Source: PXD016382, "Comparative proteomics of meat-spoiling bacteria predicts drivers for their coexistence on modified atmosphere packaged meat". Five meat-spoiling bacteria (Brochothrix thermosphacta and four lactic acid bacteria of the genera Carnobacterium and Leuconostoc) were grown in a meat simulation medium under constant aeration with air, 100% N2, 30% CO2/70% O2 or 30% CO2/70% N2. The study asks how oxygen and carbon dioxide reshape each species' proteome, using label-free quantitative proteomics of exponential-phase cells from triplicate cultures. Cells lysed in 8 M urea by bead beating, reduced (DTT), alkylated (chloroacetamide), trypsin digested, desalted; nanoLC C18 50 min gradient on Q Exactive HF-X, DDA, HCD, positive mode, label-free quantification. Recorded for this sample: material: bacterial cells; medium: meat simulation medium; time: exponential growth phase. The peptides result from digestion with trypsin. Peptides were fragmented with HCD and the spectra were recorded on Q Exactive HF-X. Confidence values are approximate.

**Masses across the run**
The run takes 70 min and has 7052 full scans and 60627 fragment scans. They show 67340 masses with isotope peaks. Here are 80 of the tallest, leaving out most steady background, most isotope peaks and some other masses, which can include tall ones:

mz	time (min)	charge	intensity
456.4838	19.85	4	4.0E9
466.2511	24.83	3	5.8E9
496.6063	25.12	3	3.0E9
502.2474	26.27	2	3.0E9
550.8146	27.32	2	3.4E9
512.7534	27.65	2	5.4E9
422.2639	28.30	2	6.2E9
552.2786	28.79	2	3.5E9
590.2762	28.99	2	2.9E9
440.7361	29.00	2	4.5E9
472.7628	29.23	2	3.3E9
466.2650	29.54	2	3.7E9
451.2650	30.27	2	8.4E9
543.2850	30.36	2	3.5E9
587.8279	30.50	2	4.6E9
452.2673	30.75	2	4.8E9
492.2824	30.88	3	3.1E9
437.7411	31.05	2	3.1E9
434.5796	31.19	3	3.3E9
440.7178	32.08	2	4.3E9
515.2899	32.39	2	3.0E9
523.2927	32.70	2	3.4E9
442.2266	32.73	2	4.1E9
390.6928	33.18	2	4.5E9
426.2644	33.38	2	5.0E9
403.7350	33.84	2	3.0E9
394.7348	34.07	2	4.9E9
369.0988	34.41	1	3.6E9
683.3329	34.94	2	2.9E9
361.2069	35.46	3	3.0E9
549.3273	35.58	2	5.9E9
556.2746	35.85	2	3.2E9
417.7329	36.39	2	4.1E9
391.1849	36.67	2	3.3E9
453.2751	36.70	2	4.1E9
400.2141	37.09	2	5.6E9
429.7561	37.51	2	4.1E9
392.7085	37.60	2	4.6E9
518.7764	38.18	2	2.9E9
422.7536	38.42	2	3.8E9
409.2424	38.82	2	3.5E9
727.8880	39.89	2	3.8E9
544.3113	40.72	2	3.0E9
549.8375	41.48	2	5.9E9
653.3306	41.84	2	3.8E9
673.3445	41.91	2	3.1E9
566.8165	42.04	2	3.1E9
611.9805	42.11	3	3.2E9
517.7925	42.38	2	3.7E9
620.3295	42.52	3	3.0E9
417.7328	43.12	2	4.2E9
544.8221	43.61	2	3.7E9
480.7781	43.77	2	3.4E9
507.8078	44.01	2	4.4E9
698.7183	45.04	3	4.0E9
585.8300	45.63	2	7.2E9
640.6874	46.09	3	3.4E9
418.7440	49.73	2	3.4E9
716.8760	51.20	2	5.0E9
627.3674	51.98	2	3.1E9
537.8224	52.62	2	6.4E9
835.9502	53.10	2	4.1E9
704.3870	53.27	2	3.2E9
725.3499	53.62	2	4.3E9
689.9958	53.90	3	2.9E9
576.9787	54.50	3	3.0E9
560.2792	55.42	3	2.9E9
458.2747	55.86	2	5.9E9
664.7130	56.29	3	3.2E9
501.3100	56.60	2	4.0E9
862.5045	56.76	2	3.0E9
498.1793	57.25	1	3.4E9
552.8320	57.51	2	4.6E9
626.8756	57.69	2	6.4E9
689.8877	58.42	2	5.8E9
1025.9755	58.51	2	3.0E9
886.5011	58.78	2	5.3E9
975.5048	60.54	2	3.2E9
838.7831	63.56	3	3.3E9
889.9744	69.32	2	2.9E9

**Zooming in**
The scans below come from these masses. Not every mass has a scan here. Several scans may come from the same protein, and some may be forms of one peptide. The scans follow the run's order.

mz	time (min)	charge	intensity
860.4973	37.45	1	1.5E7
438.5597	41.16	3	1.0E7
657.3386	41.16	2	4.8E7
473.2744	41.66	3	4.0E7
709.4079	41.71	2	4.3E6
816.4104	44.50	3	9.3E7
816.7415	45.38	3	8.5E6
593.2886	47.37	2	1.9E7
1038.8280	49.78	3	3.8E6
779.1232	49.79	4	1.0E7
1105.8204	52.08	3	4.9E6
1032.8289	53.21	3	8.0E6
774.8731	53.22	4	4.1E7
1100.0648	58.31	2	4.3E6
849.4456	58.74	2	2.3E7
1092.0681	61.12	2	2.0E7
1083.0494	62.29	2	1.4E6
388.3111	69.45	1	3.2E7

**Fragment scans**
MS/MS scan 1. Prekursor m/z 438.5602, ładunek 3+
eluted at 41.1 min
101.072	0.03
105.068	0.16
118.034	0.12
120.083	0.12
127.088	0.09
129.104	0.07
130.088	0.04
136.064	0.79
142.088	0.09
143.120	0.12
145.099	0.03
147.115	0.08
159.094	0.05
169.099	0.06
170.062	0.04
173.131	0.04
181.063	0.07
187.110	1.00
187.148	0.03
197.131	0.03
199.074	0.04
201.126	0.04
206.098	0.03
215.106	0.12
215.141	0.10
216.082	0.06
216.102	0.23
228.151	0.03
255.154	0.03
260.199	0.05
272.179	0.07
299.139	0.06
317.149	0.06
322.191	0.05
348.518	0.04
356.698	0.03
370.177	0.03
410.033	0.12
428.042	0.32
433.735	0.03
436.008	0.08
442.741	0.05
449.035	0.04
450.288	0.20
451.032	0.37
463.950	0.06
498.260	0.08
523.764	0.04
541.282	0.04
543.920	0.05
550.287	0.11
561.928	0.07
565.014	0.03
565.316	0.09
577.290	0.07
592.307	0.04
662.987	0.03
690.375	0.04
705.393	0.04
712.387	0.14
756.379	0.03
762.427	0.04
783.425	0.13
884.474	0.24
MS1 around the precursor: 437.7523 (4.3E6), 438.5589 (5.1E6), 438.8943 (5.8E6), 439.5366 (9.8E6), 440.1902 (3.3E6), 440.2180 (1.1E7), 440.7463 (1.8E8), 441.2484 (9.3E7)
Top candidate: DVSQTAFDFRK
Chance of being right: 99%
Source protein: Maltose epimerase (KIJ07_03305, A0ABS7V249)
Fragment assignments:
- imm(Q), 101.072
- imm(F), 120.083
- y(1)-H2O, 129.104
- y(1)-NH3, 130.088
- y(1), 147.115
- a(2), 187.110
- b(2), 215.106
- internal SQT-H2O, 299.139
- internal SQT, 317.149
- y(5)++, 356.698
- y(7)-H2O++, 433.735
- y(7)++, 442.741
- y(3), 450.288
- y(8)-NH3++, 498.260
- y(9)-H2O++, 541.282
- y(9)++, 550.287
- y(4), 565.316
- y(5), 712.387
- y(6), 783.425
- y(7), 884.474

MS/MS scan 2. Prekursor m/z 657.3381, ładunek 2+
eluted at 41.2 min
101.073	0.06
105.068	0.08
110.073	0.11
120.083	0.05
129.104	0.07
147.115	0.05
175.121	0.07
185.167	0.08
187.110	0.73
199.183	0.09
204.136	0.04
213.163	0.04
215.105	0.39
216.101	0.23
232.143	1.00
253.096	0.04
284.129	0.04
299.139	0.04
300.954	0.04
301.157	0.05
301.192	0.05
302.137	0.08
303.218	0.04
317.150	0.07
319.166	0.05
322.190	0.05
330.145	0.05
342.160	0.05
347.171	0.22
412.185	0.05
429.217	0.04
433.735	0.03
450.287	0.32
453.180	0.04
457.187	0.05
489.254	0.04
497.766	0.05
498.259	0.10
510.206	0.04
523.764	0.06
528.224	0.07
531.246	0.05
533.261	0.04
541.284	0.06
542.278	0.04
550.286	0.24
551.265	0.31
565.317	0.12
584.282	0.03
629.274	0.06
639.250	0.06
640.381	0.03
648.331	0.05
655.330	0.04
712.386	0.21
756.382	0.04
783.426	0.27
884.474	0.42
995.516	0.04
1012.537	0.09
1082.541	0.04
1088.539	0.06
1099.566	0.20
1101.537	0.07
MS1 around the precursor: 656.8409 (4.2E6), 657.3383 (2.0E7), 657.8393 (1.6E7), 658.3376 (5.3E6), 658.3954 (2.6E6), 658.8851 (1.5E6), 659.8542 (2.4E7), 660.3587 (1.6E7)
Same neutral mass as scan 1, in a different charge state and at about the same time. Recurring here: that scan's b(2), y(1), y(3), y(4), y(5), y(6), y(7) and y(9)++.
Top candidate: DVSQTAFDFRK
Chance of being right: 99%
Source protein: Maltose epimerase (KIJ07_03305, A0ABS7V249)
Fragment assignments:
- imm(Q), 101.073
- imm(F), 120.083
- y(1)-H2O, 129.104
- y(1), 147.115
- a(2), 187.110
- b(2), 215.105
- internal SQ, 216.101
- b(3)-H2O, 284.129
- internal SQT-H2O, 299.139
- internal QTA, 301.157
- b(3), 302.137
- y(2), 303.218
- internal SQT, 317.150
- b(4)-H2O, 412.185
- y(7)-H2O++, 433.735
- y(3), 450.287
- y(8)-H2O++, 497.766
- y(8)-NH3++, 498.259
- b(5), 531.246
- y(9)-H2O++, 541.284
- y(9)++, 550.286
- y(4), 565.317
- b(10)++, 584.282
- precursor-H2O++, 648.331
- y(5), 712.386
- y(6), 783.426
- y(7), 884.474
- y(8)-NH3, 995.516
- y(8), 1012.537
- y(9)-NH3, 1082.541
- y(9), 1099.566

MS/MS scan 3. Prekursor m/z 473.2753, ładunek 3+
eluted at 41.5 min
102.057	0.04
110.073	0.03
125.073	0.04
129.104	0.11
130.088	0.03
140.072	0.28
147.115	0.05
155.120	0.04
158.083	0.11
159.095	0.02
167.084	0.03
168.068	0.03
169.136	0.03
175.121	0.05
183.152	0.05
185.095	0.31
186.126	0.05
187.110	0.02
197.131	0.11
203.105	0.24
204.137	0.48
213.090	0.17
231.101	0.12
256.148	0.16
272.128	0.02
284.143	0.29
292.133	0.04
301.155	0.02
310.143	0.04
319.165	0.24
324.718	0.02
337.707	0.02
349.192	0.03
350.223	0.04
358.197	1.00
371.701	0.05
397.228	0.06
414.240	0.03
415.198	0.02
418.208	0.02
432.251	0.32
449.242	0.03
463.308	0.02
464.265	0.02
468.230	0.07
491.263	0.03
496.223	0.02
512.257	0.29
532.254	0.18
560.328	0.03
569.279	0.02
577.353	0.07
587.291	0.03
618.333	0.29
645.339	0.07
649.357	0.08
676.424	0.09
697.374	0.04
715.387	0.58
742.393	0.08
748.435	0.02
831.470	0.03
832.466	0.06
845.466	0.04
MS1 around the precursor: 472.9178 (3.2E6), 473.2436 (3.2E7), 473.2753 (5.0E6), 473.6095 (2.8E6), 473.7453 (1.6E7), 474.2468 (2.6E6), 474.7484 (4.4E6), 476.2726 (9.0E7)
Top candidate: IVHLNVPINNER
Chance of being right: 90%
Source protein: Maltose epimerase (KIJ07_03305, A0ABS7V249)
Fragment assignments:
- imm(E), 102.057
- imm(H), 110.073
- y(1), 175.121
- b(3), 350.223
- y(6)++, 371.701
- y(3), 418.208
- b(4), 463.308
- y(4), 532.254
- b(5)-NH3, 560.328
- b(5), 577.353
- y(5), 645.339
- b(6), 676.424
- y(6), 742.393

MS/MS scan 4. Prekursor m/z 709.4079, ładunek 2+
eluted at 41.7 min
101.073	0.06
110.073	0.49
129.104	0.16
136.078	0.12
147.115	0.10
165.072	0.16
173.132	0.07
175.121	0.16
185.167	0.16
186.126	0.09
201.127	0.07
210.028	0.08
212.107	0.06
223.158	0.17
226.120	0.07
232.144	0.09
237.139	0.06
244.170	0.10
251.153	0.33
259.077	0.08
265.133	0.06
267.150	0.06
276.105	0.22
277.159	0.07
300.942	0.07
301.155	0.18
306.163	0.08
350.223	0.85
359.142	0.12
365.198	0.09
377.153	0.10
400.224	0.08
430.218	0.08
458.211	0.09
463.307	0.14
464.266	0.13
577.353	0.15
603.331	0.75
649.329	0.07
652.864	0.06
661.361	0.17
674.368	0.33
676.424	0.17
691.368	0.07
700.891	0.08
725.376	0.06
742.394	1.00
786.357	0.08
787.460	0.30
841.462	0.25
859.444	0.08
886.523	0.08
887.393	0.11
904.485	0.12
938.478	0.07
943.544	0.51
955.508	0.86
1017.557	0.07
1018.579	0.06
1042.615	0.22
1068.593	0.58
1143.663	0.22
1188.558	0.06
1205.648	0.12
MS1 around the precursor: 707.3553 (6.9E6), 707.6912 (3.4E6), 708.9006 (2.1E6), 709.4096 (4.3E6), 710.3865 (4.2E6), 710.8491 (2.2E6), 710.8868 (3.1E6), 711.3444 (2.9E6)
The same neutral mass as scan 3, in a different charge state and at about the same time. The peaks in common include that scan's b(3), b(4), b(5), b(6), y(1) and y(6).
Top candidate: IVHLNVPINNER
Chance of being right: 99%
Source protein: Maltose epimerase (KIJ07_03305, A0ABS7V249)
Fragment assignments:
- imm(H), 110.073
- y(1), 175.121
- a(2), 185.167
- internal HL-CO, 223.158
- internal VH, 237.139
- internal HL, 251.153
- b(3), 350.223
- internal HLN, 365.198
- b(4), 463.307
- internal VHLN, 464.266
- b(5), 577.353
- y(10)++, 603.331
- y(11)++, 652.864
- b(6), 676.424
- precursor-NH3++, 700.891
- y(6), 742.394
- y(7), 841.462
- y(8)-NH3, 938.478
- y(8), 955.508
- y(9), 1068.593
- y(10), 1205.648
Probable second peptide in the scan: M(ox)QTVGVIGTGNIGR (2+), giving y(2) 232.144, b(2) 276.105, b(3) 377.153, y(7) 674.368, y(9) 886.523, y(10) 943.544, y(11) 1042.615, y(12) 1143.663

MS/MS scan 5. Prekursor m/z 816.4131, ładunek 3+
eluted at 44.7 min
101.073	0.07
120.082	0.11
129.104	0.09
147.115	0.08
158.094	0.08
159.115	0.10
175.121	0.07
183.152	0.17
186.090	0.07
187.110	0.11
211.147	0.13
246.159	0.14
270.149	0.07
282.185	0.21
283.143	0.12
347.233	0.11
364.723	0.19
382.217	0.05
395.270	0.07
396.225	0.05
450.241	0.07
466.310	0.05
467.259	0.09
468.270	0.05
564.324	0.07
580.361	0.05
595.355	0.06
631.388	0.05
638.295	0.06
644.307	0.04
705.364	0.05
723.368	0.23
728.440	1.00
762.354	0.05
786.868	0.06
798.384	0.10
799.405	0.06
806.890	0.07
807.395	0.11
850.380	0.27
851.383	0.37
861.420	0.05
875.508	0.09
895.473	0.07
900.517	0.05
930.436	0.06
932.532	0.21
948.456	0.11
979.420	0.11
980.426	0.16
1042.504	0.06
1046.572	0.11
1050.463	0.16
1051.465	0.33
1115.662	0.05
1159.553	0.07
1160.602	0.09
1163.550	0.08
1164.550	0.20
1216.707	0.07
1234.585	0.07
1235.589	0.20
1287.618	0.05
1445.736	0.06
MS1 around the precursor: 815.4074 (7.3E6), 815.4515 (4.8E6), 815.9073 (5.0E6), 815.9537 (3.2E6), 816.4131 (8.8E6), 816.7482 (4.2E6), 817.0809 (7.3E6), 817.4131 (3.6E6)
Top candidate: VSTSFTHTSPNQNNGFPGNLTVK
Chance of being right: 99%
Source protein: Maltose epimerase (KIJ07_03305, A0ABS7V249)
Fragment assignments:
- imm(Q), 101.073
- imm(F), 120.082
- y(1)-H2O, 129.104
- y(1), 147.115
- a(2), 159.115
- b(2), 187.110
- b(3)-H2O, 270.149
- y(3), 347.233
- y(7)++, 364.723
- y(6), 631.388
- b(12)++, 644.307
- y(7), 728.440
- b(15)++, 786.868
- b(8), 861.420
- y(8), 875.508
- b(9)-H2O, 930.436
- y(9), 932.532
- b(9), 948.456
- y(10), 1046.572
- b(11), 1159.553
- b(12), 1287.618
Probable second peptide in the scan: NAPIALAEPDNYDAR (2+), giving y(1) 175.121, b(2) 186.090, y(2) 246.159, b(3) 283.143, y(5) 638.295, y(7) 850.380, y(8) 979.420, y(9) 1050.463, y(10) 1163.550, y(11) 1234.585

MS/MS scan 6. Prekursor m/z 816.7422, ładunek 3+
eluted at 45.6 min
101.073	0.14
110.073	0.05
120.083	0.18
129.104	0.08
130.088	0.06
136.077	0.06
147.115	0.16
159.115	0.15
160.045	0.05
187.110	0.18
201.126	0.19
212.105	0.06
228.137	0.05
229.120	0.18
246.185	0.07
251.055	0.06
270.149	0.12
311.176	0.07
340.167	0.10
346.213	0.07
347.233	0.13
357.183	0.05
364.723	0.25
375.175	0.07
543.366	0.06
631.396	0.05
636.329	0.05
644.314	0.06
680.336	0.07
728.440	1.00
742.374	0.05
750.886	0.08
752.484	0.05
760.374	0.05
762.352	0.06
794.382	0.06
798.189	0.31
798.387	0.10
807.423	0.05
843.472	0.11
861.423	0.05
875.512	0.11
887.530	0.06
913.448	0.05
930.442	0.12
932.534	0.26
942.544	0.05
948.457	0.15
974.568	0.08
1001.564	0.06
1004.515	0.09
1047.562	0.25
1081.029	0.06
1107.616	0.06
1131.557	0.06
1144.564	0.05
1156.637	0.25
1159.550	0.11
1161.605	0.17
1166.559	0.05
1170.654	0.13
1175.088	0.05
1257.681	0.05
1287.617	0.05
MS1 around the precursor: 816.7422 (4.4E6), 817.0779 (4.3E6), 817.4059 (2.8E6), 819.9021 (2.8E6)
Compared with scan 5, the neutral mass is about 0.99 Da heavier. The peaks in common include that scan's b(12), b(12)++, y(1), y(3), y(7), y(7)++, y(8) and y(9). Moved by the same mass: scan 5's y(10) to 1047.562.
Top candidate: VSTSFTHTSPNQNN(deam)GFPGNLTVK
Chance of being right: 99%
Source protein: Maltose epimerase (KIJ07_03305, A0ABS7V249)
Fragment assignments:
- imm(Q), 101.073
- imm(H), 110.073
- imm(F), 120.083
- y(1)-H2O, 129.104
- y(1)-NH3, 130.088
- y(1), 147.115
- a(2), 159.115
- b(2), 187.110
- internal TV, 201.126
- internal PN, 212.105
- internal NL, 228.137
- y(2), 246.185
- b(3)-H2O, 270.149
- internal THT, 340.167
- y(3), 347.233
- b(4)-H2O, 357.183
- y(7)++, 364.723
- y(12)-H2O++, 636.329
- b(12)++, 644.314
- y(7), 728.440
- y(14)-NH3++, 742.374
- y(14)++, 750.886
- b(7), 760.374
- b(8), 861.423
- y(8), 875.512
- b(9)-H2O, 930.442
- y(9), 932.534
- b(9), 948.457
- y(10), 1047.562
- y(20)++, 1081.029
- y(21)++, 1131.557
- b(11), 1159.550
- y(11), 1161.605
- y(22)-NH3++, 1166.559
- b(12), 1287.617

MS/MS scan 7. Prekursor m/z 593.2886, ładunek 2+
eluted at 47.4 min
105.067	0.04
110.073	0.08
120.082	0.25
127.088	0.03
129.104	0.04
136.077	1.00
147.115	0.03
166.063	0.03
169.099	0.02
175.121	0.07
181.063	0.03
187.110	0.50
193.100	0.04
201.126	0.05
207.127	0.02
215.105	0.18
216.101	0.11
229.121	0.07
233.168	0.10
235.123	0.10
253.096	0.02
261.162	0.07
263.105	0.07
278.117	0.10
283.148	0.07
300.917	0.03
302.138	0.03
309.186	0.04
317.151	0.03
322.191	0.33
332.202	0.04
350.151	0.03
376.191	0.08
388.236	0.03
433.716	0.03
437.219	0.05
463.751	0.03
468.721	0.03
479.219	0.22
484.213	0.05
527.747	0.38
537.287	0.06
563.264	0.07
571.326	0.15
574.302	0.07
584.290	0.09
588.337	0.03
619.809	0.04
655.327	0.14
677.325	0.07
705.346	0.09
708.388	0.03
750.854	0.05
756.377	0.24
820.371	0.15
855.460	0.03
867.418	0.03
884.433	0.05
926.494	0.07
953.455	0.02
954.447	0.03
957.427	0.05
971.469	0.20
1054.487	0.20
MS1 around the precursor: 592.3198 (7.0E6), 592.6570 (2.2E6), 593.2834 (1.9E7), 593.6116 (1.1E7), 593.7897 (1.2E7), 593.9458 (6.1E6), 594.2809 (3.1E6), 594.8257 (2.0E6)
Relative to scan 1, this peptide measures about 128.10 Da lighter. Shared peaks include that scan's b(2). Shifted by that mass: that scan's y(3) to 322.191 (y(2) here), y(4) to 437.219 (y(3) here), y(5) to 584.290 (y(4) here), y(6) to 655.327 (y(5) here), y(7) to 756.377 (y(6) here).
Top candidate: DVSQTAFDFR
Chance of being right: 99%
Source protein: Maltose epimerase (KIJ07_03305, A0ABS7V249)
Fragment assignments:
- imm(F), 120.082
- y(1), 175.121
- a(2), 187.110
- b(2), 215.105
- b(3), 302.138
- internal SQT, 317.151
- y(2), 322.191
- y(7)-H2O++, 433.716
- y(3), 437.219
- y(4), 584.290
- y(5), 655.327
- y(6), 756.377
- y(7), 884.433
- y(8)-H2O, 953.455
- y(8)-NH3, 954.447
- y(8), 971.469
Probable second peptide in the scan: GGYFDLAPHDMGENVR (3+), giving b(3) 278.117, y(3) 388.236, y(5) 574.302, y(6) 705.346, y(7) 820.371, y(8) 957.427, y(9) 1054.487

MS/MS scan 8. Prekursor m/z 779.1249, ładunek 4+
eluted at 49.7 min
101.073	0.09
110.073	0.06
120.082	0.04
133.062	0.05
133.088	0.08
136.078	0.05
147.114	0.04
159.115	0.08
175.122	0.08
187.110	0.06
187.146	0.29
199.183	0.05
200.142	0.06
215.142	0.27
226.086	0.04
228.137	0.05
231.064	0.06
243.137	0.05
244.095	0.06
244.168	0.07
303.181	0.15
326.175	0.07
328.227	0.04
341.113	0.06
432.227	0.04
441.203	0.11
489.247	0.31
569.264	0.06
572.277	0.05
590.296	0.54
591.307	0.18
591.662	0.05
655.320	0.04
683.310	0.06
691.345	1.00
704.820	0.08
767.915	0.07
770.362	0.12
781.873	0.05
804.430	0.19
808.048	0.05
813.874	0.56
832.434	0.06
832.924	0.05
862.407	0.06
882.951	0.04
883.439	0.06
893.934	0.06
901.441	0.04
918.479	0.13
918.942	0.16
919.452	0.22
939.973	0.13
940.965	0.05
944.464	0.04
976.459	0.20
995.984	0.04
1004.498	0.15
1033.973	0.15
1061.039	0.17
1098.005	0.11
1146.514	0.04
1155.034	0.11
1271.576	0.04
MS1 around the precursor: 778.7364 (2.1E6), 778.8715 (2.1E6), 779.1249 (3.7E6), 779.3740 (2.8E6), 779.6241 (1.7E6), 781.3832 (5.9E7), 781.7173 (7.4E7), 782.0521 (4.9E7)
Top candidate: SVADHM(ox)LSIDADHFAPLDDQNLTTGEQR via the M+1 peak
Chance of being right: 95%
Source protein: Maltose epimerase (KIJ07_03305, A0ABS7V249)
Fragment assignments:
- imm(Q), 101.073
- imm(H), 110.073
- imm(F), 120.082
- a(2), 159.115
- y(1), 175.122
- b(2), 187.110
- internal LT-CO, 187.146
- internal NL-CO, 200.142
- internal LT, 215.142
- internal NL, 228.137
- internal DD, 231.064
- internal DQ, 244.095
- y(2), 303.181
- internal PLD, 326.175
- y(3), 432.227
- internal PLDD, 441.203
- y(4), 489.247
- internal PLDDQ, 569.264
- y(5), 590.296
- internal PLDDQN, 683.310
- y(6), 691.345
- b(13)++, 704.820
- b(7), 770.362
- y(7), 804.430
- b(22)+++, 808.048
- b(15)++, 813.874
- b(16)++, 862.407
- y(8)-NH3, 901.441
- y(8), 918.479
- b(17)++, 918.942
- b(17)++ isotope, 919.452
- b(18)++, 976.459
- b(19)++, 1033.973
- b(20)++, 1098.005
- b(21)-NH3++, 1146.514
- b(21)++, 1155.034
- b(12), 1271.576

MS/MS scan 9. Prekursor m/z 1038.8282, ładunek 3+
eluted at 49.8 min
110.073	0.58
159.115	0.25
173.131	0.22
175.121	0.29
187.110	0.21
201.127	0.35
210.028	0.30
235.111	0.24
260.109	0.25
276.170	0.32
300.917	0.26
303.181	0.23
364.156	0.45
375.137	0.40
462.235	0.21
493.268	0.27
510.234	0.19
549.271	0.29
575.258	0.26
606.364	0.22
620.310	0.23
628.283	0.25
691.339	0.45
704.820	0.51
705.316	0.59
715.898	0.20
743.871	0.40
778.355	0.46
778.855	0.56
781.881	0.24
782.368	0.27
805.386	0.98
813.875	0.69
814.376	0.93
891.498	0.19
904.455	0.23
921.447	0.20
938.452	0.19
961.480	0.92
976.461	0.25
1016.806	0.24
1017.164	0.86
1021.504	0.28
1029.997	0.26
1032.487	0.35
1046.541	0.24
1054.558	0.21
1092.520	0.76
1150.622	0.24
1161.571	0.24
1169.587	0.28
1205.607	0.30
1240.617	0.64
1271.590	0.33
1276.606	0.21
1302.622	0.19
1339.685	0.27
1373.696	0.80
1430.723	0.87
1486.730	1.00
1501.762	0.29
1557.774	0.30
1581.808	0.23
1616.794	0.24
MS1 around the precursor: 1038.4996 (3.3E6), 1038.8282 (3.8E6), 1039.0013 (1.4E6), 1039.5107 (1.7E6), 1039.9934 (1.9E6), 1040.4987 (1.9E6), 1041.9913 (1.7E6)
Top candidate: SVADHM(ox)LSIDADHFAPLDDQNLTTGEQR via the M+2 peak
Chance of being right: 90%
Source protein: Maltose epimerase (KIJ07_03305, A0ABS7V249)
Fragment assignments:
- imm(H), 110.073
- a(2), 159.115
- y(1), 175.121
- b(2), 187.110
- y(2), 303.181
- b(5), 510.234
- y(6), 691.339
- b(13)++, 704.820
- b(13)++ isotope, 705.316
- y(13)++, 743.871
- b(14)++, 778.355
- b(14)++ isotope, 778.855
- b(15)++, 813.875
- b(15)++ isotope, 814.376
- y(16)++, 921.447
- b(18)++, 976.461
- b(10)-CH4SO, 1021.504
- precursor-NH3+++, 1032.487
- y(9), 1046.541
- y(10), 1161.571
- b(12), 1271.590
- y(11), 1276.606
- y(13), 1486.730
- y(14), 1557.774

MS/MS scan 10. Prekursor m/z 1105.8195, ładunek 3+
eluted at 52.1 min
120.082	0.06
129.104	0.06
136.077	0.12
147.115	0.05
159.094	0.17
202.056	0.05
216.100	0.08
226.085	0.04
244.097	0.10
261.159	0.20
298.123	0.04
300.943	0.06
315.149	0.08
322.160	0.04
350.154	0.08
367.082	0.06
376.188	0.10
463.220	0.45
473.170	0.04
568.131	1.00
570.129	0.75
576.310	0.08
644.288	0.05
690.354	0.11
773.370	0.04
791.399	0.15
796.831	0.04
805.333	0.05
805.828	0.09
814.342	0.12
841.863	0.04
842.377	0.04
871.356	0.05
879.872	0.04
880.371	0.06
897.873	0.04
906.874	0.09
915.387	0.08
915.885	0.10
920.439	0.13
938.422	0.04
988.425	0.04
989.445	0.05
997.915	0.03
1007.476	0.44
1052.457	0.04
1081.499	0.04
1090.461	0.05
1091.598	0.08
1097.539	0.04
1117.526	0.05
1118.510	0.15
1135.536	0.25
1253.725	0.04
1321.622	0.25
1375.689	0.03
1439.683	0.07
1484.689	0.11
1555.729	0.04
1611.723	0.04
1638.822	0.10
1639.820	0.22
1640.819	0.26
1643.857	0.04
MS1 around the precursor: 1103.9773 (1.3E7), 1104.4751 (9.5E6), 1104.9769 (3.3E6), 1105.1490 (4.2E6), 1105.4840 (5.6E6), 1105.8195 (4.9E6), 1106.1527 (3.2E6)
Top candidate: NENDNTLHGGPDSFEMAYWQSETNISDNK via the M+2 peak
Chance of being right: 99%
Source protein: Maltose epimerase (KIJ07_03305, A0ABS7V249)
Fragment assignments:
- imm(F), 120.082
- y(1)-H2O, 129.104
- imm(Y), 136.077
- y(1), 147.115
- imm(W), 159.094
- a(2), 216.100
- b(2)-H2O, 226.085
- b(2), 244.097
- y(2), 261.159
- internal WQ, 315.149
- internal YW-CO, 322.160
- internal YW, 350.154
- y(3), 376.188
- y(4), 463.220
- b(4), 473.170
- y(5), 576.310
- y(6), 690.354
- y(7), 791.399
- b(15)-H2O++, 805.333
- b(15)-NH3++, 805.828
- b(15)++, 814.342
- b(16)-NH3++, 871.356
- b(16)++, 879.872
- b(16)++ isotope, 880.371
- b(17)-NH3++, 906.874
- b(17)++, 915.387
- b(17)++ isotope, 915.885
- y(8), 920.439
- b(8), 938.422
- y(9), 1007.476
- b(10), 1052.457
- y(10)-H2O, 1117.526
- y(10)-NH3, 1118.510
- y(10), 1135.536
- y(11), 1321.622
- y(12), 1484.689
- y(13), 1555.729

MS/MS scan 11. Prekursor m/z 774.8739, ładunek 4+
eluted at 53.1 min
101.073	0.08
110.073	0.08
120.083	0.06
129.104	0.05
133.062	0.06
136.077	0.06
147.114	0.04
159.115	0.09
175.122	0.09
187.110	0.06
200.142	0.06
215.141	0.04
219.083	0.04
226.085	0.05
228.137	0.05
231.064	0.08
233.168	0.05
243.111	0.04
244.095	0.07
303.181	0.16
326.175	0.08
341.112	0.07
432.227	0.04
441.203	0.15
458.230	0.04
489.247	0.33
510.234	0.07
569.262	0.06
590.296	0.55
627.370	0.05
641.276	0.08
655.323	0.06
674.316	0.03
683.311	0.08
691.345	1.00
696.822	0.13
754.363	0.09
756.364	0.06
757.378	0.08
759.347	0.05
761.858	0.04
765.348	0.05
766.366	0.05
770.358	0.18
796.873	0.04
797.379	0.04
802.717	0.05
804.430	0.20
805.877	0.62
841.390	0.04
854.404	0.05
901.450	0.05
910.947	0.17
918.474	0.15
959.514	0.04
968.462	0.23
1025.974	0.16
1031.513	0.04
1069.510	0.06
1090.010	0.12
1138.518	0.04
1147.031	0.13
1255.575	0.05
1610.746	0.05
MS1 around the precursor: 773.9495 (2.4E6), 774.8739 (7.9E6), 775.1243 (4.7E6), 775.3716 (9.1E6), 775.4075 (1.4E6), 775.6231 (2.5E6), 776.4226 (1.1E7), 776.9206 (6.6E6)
Top candidate: SVADHMLSIDADHFAPLDDQNLTTGEQR
Chance of being right: 99%
Source protein: Maltose epimerase (KIJ07_03305, A0ABS7V249)
Fragment assignments:
- imm(Q), 101.073
- imm(H), 110.073
- imm(F), 120.083
- a(2), 159.115
- y(1), 175.122
- b(2), 187.110
- internal NL-CO, 200.142
- internal LT, 215.141
- internal NL, 228.137
- internal DD, 231.064
- internal QN, 243.111
- internal DQ, 244.095
- y(2), 303.181
- internal PLD, 326.175
- y(3), 432.227
- internal PLDD, 441.203
- y(4), 489.247
- b(5), 510.234
- internal PLDDQ, 569.262
- y(5), 590.296
- b(6), 641.276
- y(6)-NH3, 674.316
- internal PLDDQN, 683.311
- y(6), 691.345
- b(13)++, 696.822
- b(7), 754.363
- b(14)++, 770.358
- b(15)-H2O++, 796.873
- b(15)-H2O++ isotope, 797.379
- b(22)+++, 802.717
- y(7), 804.430
- b(15)++, 805.877
- b(8), 841.390
- b(16)++, 854.404
- y(8)-NH3, 901.450
- b(17)++, 910.947
- y(8), 918.474
- b(18)++, 968.462
- b(19)++, 1025.974
- b(10), 1069.510
- b(20)++, 1090.010
- b(21)-NH3++, 1138.518
- b(21)++, 1147.031
- b(12), 1255.575
- b(15), 1610.746

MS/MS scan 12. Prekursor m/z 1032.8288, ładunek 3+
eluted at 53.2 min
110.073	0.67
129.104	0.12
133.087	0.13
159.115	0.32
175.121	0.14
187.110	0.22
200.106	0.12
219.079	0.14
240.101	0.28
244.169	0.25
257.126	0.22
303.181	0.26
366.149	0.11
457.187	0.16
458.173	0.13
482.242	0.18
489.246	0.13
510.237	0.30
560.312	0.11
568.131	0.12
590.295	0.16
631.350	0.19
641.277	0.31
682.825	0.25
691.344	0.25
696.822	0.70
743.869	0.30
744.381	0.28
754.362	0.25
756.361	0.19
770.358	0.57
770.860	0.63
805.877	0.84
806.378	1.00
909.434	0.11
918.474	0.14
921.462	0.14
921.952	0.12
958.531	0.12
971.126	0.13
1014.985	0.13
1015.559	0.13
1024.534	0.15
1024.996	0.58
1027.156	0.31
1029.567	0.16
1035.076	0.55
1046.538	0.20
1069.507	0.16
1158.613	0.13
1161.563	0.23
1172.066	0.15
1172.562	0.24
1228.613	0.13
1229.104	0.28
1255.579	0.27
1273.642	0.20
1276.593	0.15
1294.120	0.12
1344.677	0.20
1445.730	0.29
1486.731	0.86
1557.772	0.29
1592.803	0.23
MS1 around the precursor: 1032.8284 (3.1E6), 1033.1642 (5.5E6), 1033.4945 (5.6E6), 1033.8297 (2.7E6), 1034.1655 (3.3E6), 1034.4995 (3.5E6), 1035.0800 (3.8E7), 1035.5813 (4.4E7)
Same neutral mass as scan 11, at another charge and at about the same time. Shared peaks include scan 11's b(14)++, b(15)++, y(1), y(2), y(4), y(5), y(6) and y(8).
Top candidate: SVADHMLSIDADHFAPLDDQNLTTGEQR
Chance of being right: 99%
Source protein: Maltose epimerase (KIJ07_03305, A0ABS7V249)
Fragment assignments:
- imm(H), 110.073
- a(2), 159.115
- y(1), 175.121
- b(2), 187.110
- y(2), 303.181
- a(5), 482.242
- y(4), 489.246
- b(5), 510.237
- y(5), 590.295
- b(6), 641.277
- y(6), 691.344
- b(13)++, 696.822
- y(13)++, 743.869
- b(7), 754.362
- b(14)++, 770.358
- b(14)++ isotope, 770.860
- b(15)++, 805.877
- b(15)++ isotope, 806.378
- y(8), 918.474
- y(16)++, 921.462
- precursor-NH3+++, 1027.156
- y(9), 1046.538
- b(10), 1069.507
- y(10), 1161.563
- y(21)++, 1172.066
- y(21)++ isotope, 1172.562
- y(22)++, 1228.613
- y(22)++ isotope, 1229.104
- b(12), 1255.579
- y(11), 1276.593
- y(23)++, 1294.120
- y(13), 1486.731
- y(14), 1557.772

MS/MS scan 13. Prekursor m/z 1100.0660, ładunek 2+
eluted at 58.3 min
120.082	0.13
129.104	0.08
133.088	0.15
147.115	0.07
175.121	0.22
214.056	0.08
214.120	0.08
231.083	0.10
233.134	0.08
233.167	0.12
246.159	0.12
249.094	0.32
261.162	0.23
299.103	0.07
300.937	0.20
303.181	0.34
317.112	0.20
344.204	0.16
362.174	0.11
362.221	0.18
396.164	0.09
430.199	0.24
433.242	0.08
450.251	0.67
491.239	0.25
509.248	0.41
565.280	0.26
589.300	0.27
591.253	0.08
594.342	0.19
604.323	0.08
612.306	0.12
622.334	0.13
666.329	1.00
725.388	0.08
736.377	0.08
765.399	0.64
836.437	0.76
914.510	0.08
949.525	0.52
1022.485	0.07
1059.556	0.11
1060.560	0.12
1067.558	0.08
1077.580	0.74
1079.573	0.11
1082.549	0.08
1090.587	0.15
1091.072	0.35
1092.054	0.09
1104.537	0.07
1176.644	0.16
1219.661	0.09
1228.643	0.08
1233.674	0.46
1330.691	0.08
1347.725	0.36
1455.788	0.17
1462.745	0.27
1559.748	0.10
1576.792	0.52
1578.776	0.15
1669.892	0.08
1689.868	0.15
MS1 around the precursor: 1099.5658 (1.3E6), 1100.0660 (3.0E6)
Top candidate: LFTM(ox)INDDGVQLAVTDFGAR
Chance of being right: 90%
Source protein: Maltose epimerase (KIJ07_03305, A0ABS7V249)
Fragment assignments:
- imm(F), 120.082
- y(1), 175.121
- internal TM(ox)-H2O, 231.083
- a(2), 233.167
- y(2), 246.159
- internal TM(ox), 249.094
- b(2), 261.162
- y(3), 303.181
- b(3)-H2O, 344.204
- internal FTM(ox), 396.164
- y(4), 450.251
- b(4)-H2O, 491.239
- b(4), 509.248
- y(5), 565.280
- a(5), 594.342
- b(5)-H2O, 604.323
- b(5), 622.334
- y(6), 666.329
- b(6), 736.377
- y(7), 765.399
- y(8), 836.437
- y(9), 949.525
- y(10)-NH3, 1060.560
- y(10), 1077.580
- y(11), 1176.644
- y(12), 1233.674
- y(13)-H2O, 1330.691

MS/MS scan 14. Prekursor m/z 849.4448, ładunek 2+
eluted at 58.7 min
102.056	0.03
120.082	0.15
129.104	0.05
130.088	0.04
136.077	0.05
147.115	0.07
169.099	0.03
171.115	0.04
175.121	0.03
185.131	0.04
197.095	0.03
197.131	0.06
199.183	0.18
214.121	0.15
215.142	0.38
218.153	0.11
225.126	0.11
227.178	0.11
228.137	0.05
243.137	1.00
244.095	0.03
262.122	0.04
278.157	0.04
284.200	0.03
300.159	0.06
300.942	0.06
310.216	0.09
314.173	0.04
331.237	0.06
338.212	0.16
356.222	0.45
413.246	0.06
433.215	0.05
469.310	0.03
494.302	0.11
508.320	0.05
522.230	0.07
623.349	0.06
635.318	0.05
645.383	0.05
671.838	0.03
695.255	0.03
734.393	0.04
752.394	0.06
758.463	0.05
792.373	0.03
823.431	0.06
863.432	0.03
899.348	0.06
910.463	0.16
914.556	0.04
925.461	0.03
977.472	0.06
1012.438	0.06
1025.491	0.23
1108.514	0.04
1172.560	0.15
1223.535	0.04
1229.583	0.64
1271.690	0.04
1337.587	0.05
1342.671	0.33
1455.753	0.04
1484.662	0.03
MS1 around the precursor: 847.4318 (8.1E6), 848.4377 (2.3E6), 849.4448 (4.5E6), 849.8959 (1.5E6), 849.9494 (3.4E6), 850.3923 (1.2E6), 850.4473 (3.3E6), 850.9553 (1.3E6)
Top candidate: ELILGFDSAEEYIAK
Chance of being right: 99%
Source protein: Maltose epimerase (KIJ07_03305, A0ABS7V249)
Fragment assignments:
- a(1), 102.056
- imm(F), 120.082
- y(1)-H2O, 129.104
- y(1)-NH3, 130.088
- imm(Y), 136.077
- y(1), 147.115
- internal LG, 171.115
- internal IA, 185.131
- internal LI-CO, 199.183
- a(2), 215.142
- y(2), 218.153
- b(2)-H2O, 225.126
- internal LI, 227.178
- b(2), 243.137
- internal ILG, 284.200
- y(3), 331.237
- b(3)-H2O, 338.212
- b(3), 356.222
- internal LGFD, 433.215
- b(4), 469.310
- y(4), 494.302
- b(5)-H2O, 508.320
- y(5), 623.349
- y(12)++, 671.838
- y(6), 752.394
- y(7), 823.431
- y(8), 910.463
- y(9), 1025.491
- y(10), 1172.560
- y(11), 1229.583
- y(12), 1342.671
- y(13), 1455.753
Probable second peptide in the scan: VNFNDMNEVIDEMK (2+), giving b(2) 214.121, y(2) 278.157, y(4) 522.230, y(5) 635.318, y(7) 863.432, y(8) 977.472, y(9) 1108.514, y(11) 1337.587, y(12) 1484.662

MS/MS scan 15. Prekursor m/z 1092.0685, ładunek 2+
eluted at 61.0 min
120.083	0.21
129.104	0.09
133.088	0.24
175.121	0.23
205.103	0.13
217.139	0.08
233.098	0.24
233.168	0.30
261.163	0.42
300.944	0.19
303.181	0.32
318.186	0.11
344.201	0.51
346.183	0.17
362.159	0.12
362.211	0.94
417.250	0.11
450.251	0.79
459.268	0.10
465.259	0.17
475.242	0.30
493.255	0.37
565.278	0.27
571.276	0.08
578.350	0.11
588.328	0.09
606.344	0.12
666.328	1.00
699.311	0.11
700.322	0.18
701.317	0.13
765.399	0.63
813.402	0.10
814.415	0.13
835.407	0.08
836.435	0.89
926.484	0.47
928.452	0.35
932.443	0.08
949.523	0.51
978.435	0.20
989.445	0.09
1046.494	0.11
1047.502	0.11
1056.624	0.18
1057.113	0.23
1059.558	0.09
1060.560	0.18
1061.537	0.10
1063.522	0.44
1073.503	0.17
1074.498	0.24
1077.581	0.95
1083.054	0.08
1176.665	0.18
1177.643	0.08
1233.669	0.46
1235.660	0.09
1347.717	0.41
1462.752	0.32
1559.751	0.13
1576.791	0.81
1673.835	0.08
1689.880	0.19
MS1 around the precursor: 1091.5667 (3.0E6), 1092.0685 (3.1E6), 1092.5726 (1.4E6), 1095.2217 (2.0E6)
Relative to scan 13, the neutral mass is about 15.99 Da lighter. Recurring here: that scan's y(4), y(5), y(6), y(7), y(8), y(9), y(10) and y(12). Moved by the same mass: scan 13's b(4) to 493.255, b(5) to 606.344.
Top candidate: LFTMINDDGVQLAVTDFGAR
Chance of being right: 90%
Source protein: Maltose epimerase (KIJ07_03305, A0ABS7V249)
Fragment assignments:
- imm(F), 120.083
- y(1), 175.121
- internal TM-CO, 205.103
- internal TM, 233.098
- a(2), 233.168
- b(2), 261.163
- y(3), 303.181
- b(3)-H2O, 344.201
- internal TMI, 346.183
- b(3), 362.211
- y(4), 450.251
- a(4), 465.259
- b(4)-H2O, 475.242
- b(4), 493.255
- y(5), 565.278
- b(5)-H2O, 588.328
- b(5), 606.344
- y(6), 666.328
- y(7), 765.399
- b(7), 835.407
- y(8), 836.435
- y(9), 949.523
- b(9)-H2O, 989.445
- y(10)-NH3, 1060.560
- y(10), 1077.581
- precursor-H2O++, 1083.054
- y(12), 1233.669
- y(15)-H2O, 1559.751
- y(16)-NH3, 1673.835

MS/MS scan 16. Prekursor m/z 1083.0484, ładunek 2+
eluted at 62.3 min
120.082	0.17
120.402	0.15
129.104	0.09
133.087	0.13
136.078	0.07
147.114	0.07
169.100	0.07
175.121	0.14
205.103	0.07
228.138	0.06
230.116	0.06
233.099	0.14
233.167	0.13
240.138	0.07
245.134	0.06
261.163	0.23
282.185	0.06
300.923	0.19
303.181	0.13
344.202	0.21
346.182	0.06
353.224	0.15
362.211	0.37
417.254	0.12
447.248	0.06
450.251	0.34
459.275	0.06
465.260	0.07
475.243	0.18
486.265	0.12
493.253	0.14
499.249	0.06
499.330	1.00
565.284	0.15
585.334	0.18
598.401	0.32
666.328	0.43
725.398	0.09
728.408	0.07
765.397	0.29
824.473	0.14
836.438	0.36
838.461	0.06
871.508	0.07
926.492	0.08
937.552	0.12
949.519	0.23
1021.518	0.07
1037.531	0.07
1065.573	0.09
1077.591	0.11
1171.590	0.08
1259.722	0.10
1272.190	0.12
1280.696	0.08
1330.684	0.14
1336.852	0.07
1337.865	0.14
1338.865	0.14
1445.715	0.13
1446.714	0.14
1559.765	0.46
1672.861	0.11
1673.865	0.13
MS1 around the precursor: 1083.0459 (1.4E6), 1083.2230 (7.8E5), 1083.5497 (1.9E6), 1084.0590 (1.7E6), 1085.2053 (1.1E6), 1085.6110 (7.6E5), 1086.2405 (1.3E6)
Against scan 15, this peptide measures about 18.04 Da lighter. Recurring here: that scan's y(3), y(4), y(5), y(6), y(7), y(8), y(9) and y(10).
Top candidate: LFTMINDD(-h2o)GVQLAVTDFGAR
Chance of being right: 85%
Source protein: Maltose epimerase (KIJ07_03305, A0ABS7V249)
Fragment assignments:
- imm(F), 120.082
- y(1), 175.121
- internal TM-CO, 205.103
- internal IN, 228.138
- internal TM, 233.099
- a(2), 233.167
- internal MI, 245.134
- b(2), 261.163
- y(3), 303.181
- b(3)-H2O, 344.202
- internal TMI, 346.182
- b(3), 362.211
- y(4), 450.251
- a(4), 465.260
- b(4)-H2O, 475.243
- b(4), 493.253
- y(5), 565.284
- y(6), 666.328
- y(7), 765.397
- y(8), 836.438
- y(9), 949.519
- y(10), 1077.591
- y(13), 1330.684
- y(14), 1445.715
- y(14) isotope, 1446.714
- y(15), 1559.765
- y(16), 1672.861
- y(16) isotope, 1673.865

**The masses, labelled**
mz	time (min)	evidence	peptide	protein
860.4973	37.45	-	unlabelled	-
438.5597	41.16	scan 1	DVSQTAFDFRK	Maltose epimerase (A0ABS7V249)
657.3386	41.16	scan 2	DVSQTAFDFRK	Maltose epimerase (A0ABS7V249)
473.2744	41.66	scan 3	IVHLNVPINNER	Maltose epimerase (A0ABS7V249)
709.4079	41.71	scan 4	IVHLNVPINNER	Maltose epimerase (A0ABS7V249)
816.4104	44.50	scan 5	VSTSFTHTSPNQNNGFPGNLTVK	Maltose epimerase (A0ABS7V249)
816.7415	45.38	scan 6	VSTSFTHTSPNQNN(deam)GFPGNLTVK	Maltose epimerase (A0ABS7V249)
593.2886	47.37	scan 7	DVSQTAFDFR	Maltose epimerase (A0ABS7V249)
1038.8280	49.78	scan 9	SVADHM(ox)LSIDADHFAPLDDQNLTTGEQR via the M+2 peak	Maltose epimerase (A0ABS7V249)
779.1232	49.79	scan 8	SVADHM(ox)LSIDADHFAPLDDQNLTTGEQR via the M+1 peak	Maltose epimerase (A0ABS7V249)
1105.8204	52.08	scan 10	NENDNTLHGGPDSFEMAYWQSETNISDNK via the M+2 peak	Maltose epimerase (A0ABS7V249)
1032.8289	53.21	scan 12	SVADHMLSIDADHFAPLDDQNLTTGEQR	Maltose epimerase (A0ABS7V249)
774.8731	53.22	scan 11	SVADHMLSIDADHFAPLDDQNLTTGEQR	Maltose epimerase (A0ABS7V249)
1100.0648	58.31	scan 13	LFTM(ox)INDDGVQLAVTDFGAR	Maltose epimerase (A0ABS7V249)
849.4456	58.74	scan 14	ELILGFDSAEEYIAK	Maltose epimerase (A0ABS7V249)
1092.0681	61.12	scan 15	LFTMINDDGVQLAVTDFGAR	Maltose epimerase (A0ABS7V249)
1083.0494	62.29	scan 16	LFTMINDD(-h2o)GVQLAVTDFGAR	Maltose epimerase (A0ABS7V249)
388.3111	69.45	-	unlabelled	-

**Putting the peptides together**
- Scans 1, 2, 3, 4, 5, 6, 7, 8, 9, 10, 11, 12, 13, 14, 15 and 16: 8 peptides of Maltose epimerase (KIJ07_03305, A0ABS7V249). These scans cover residues 14-45, 47-61, 93-144 and 186-224 of its 345 residues.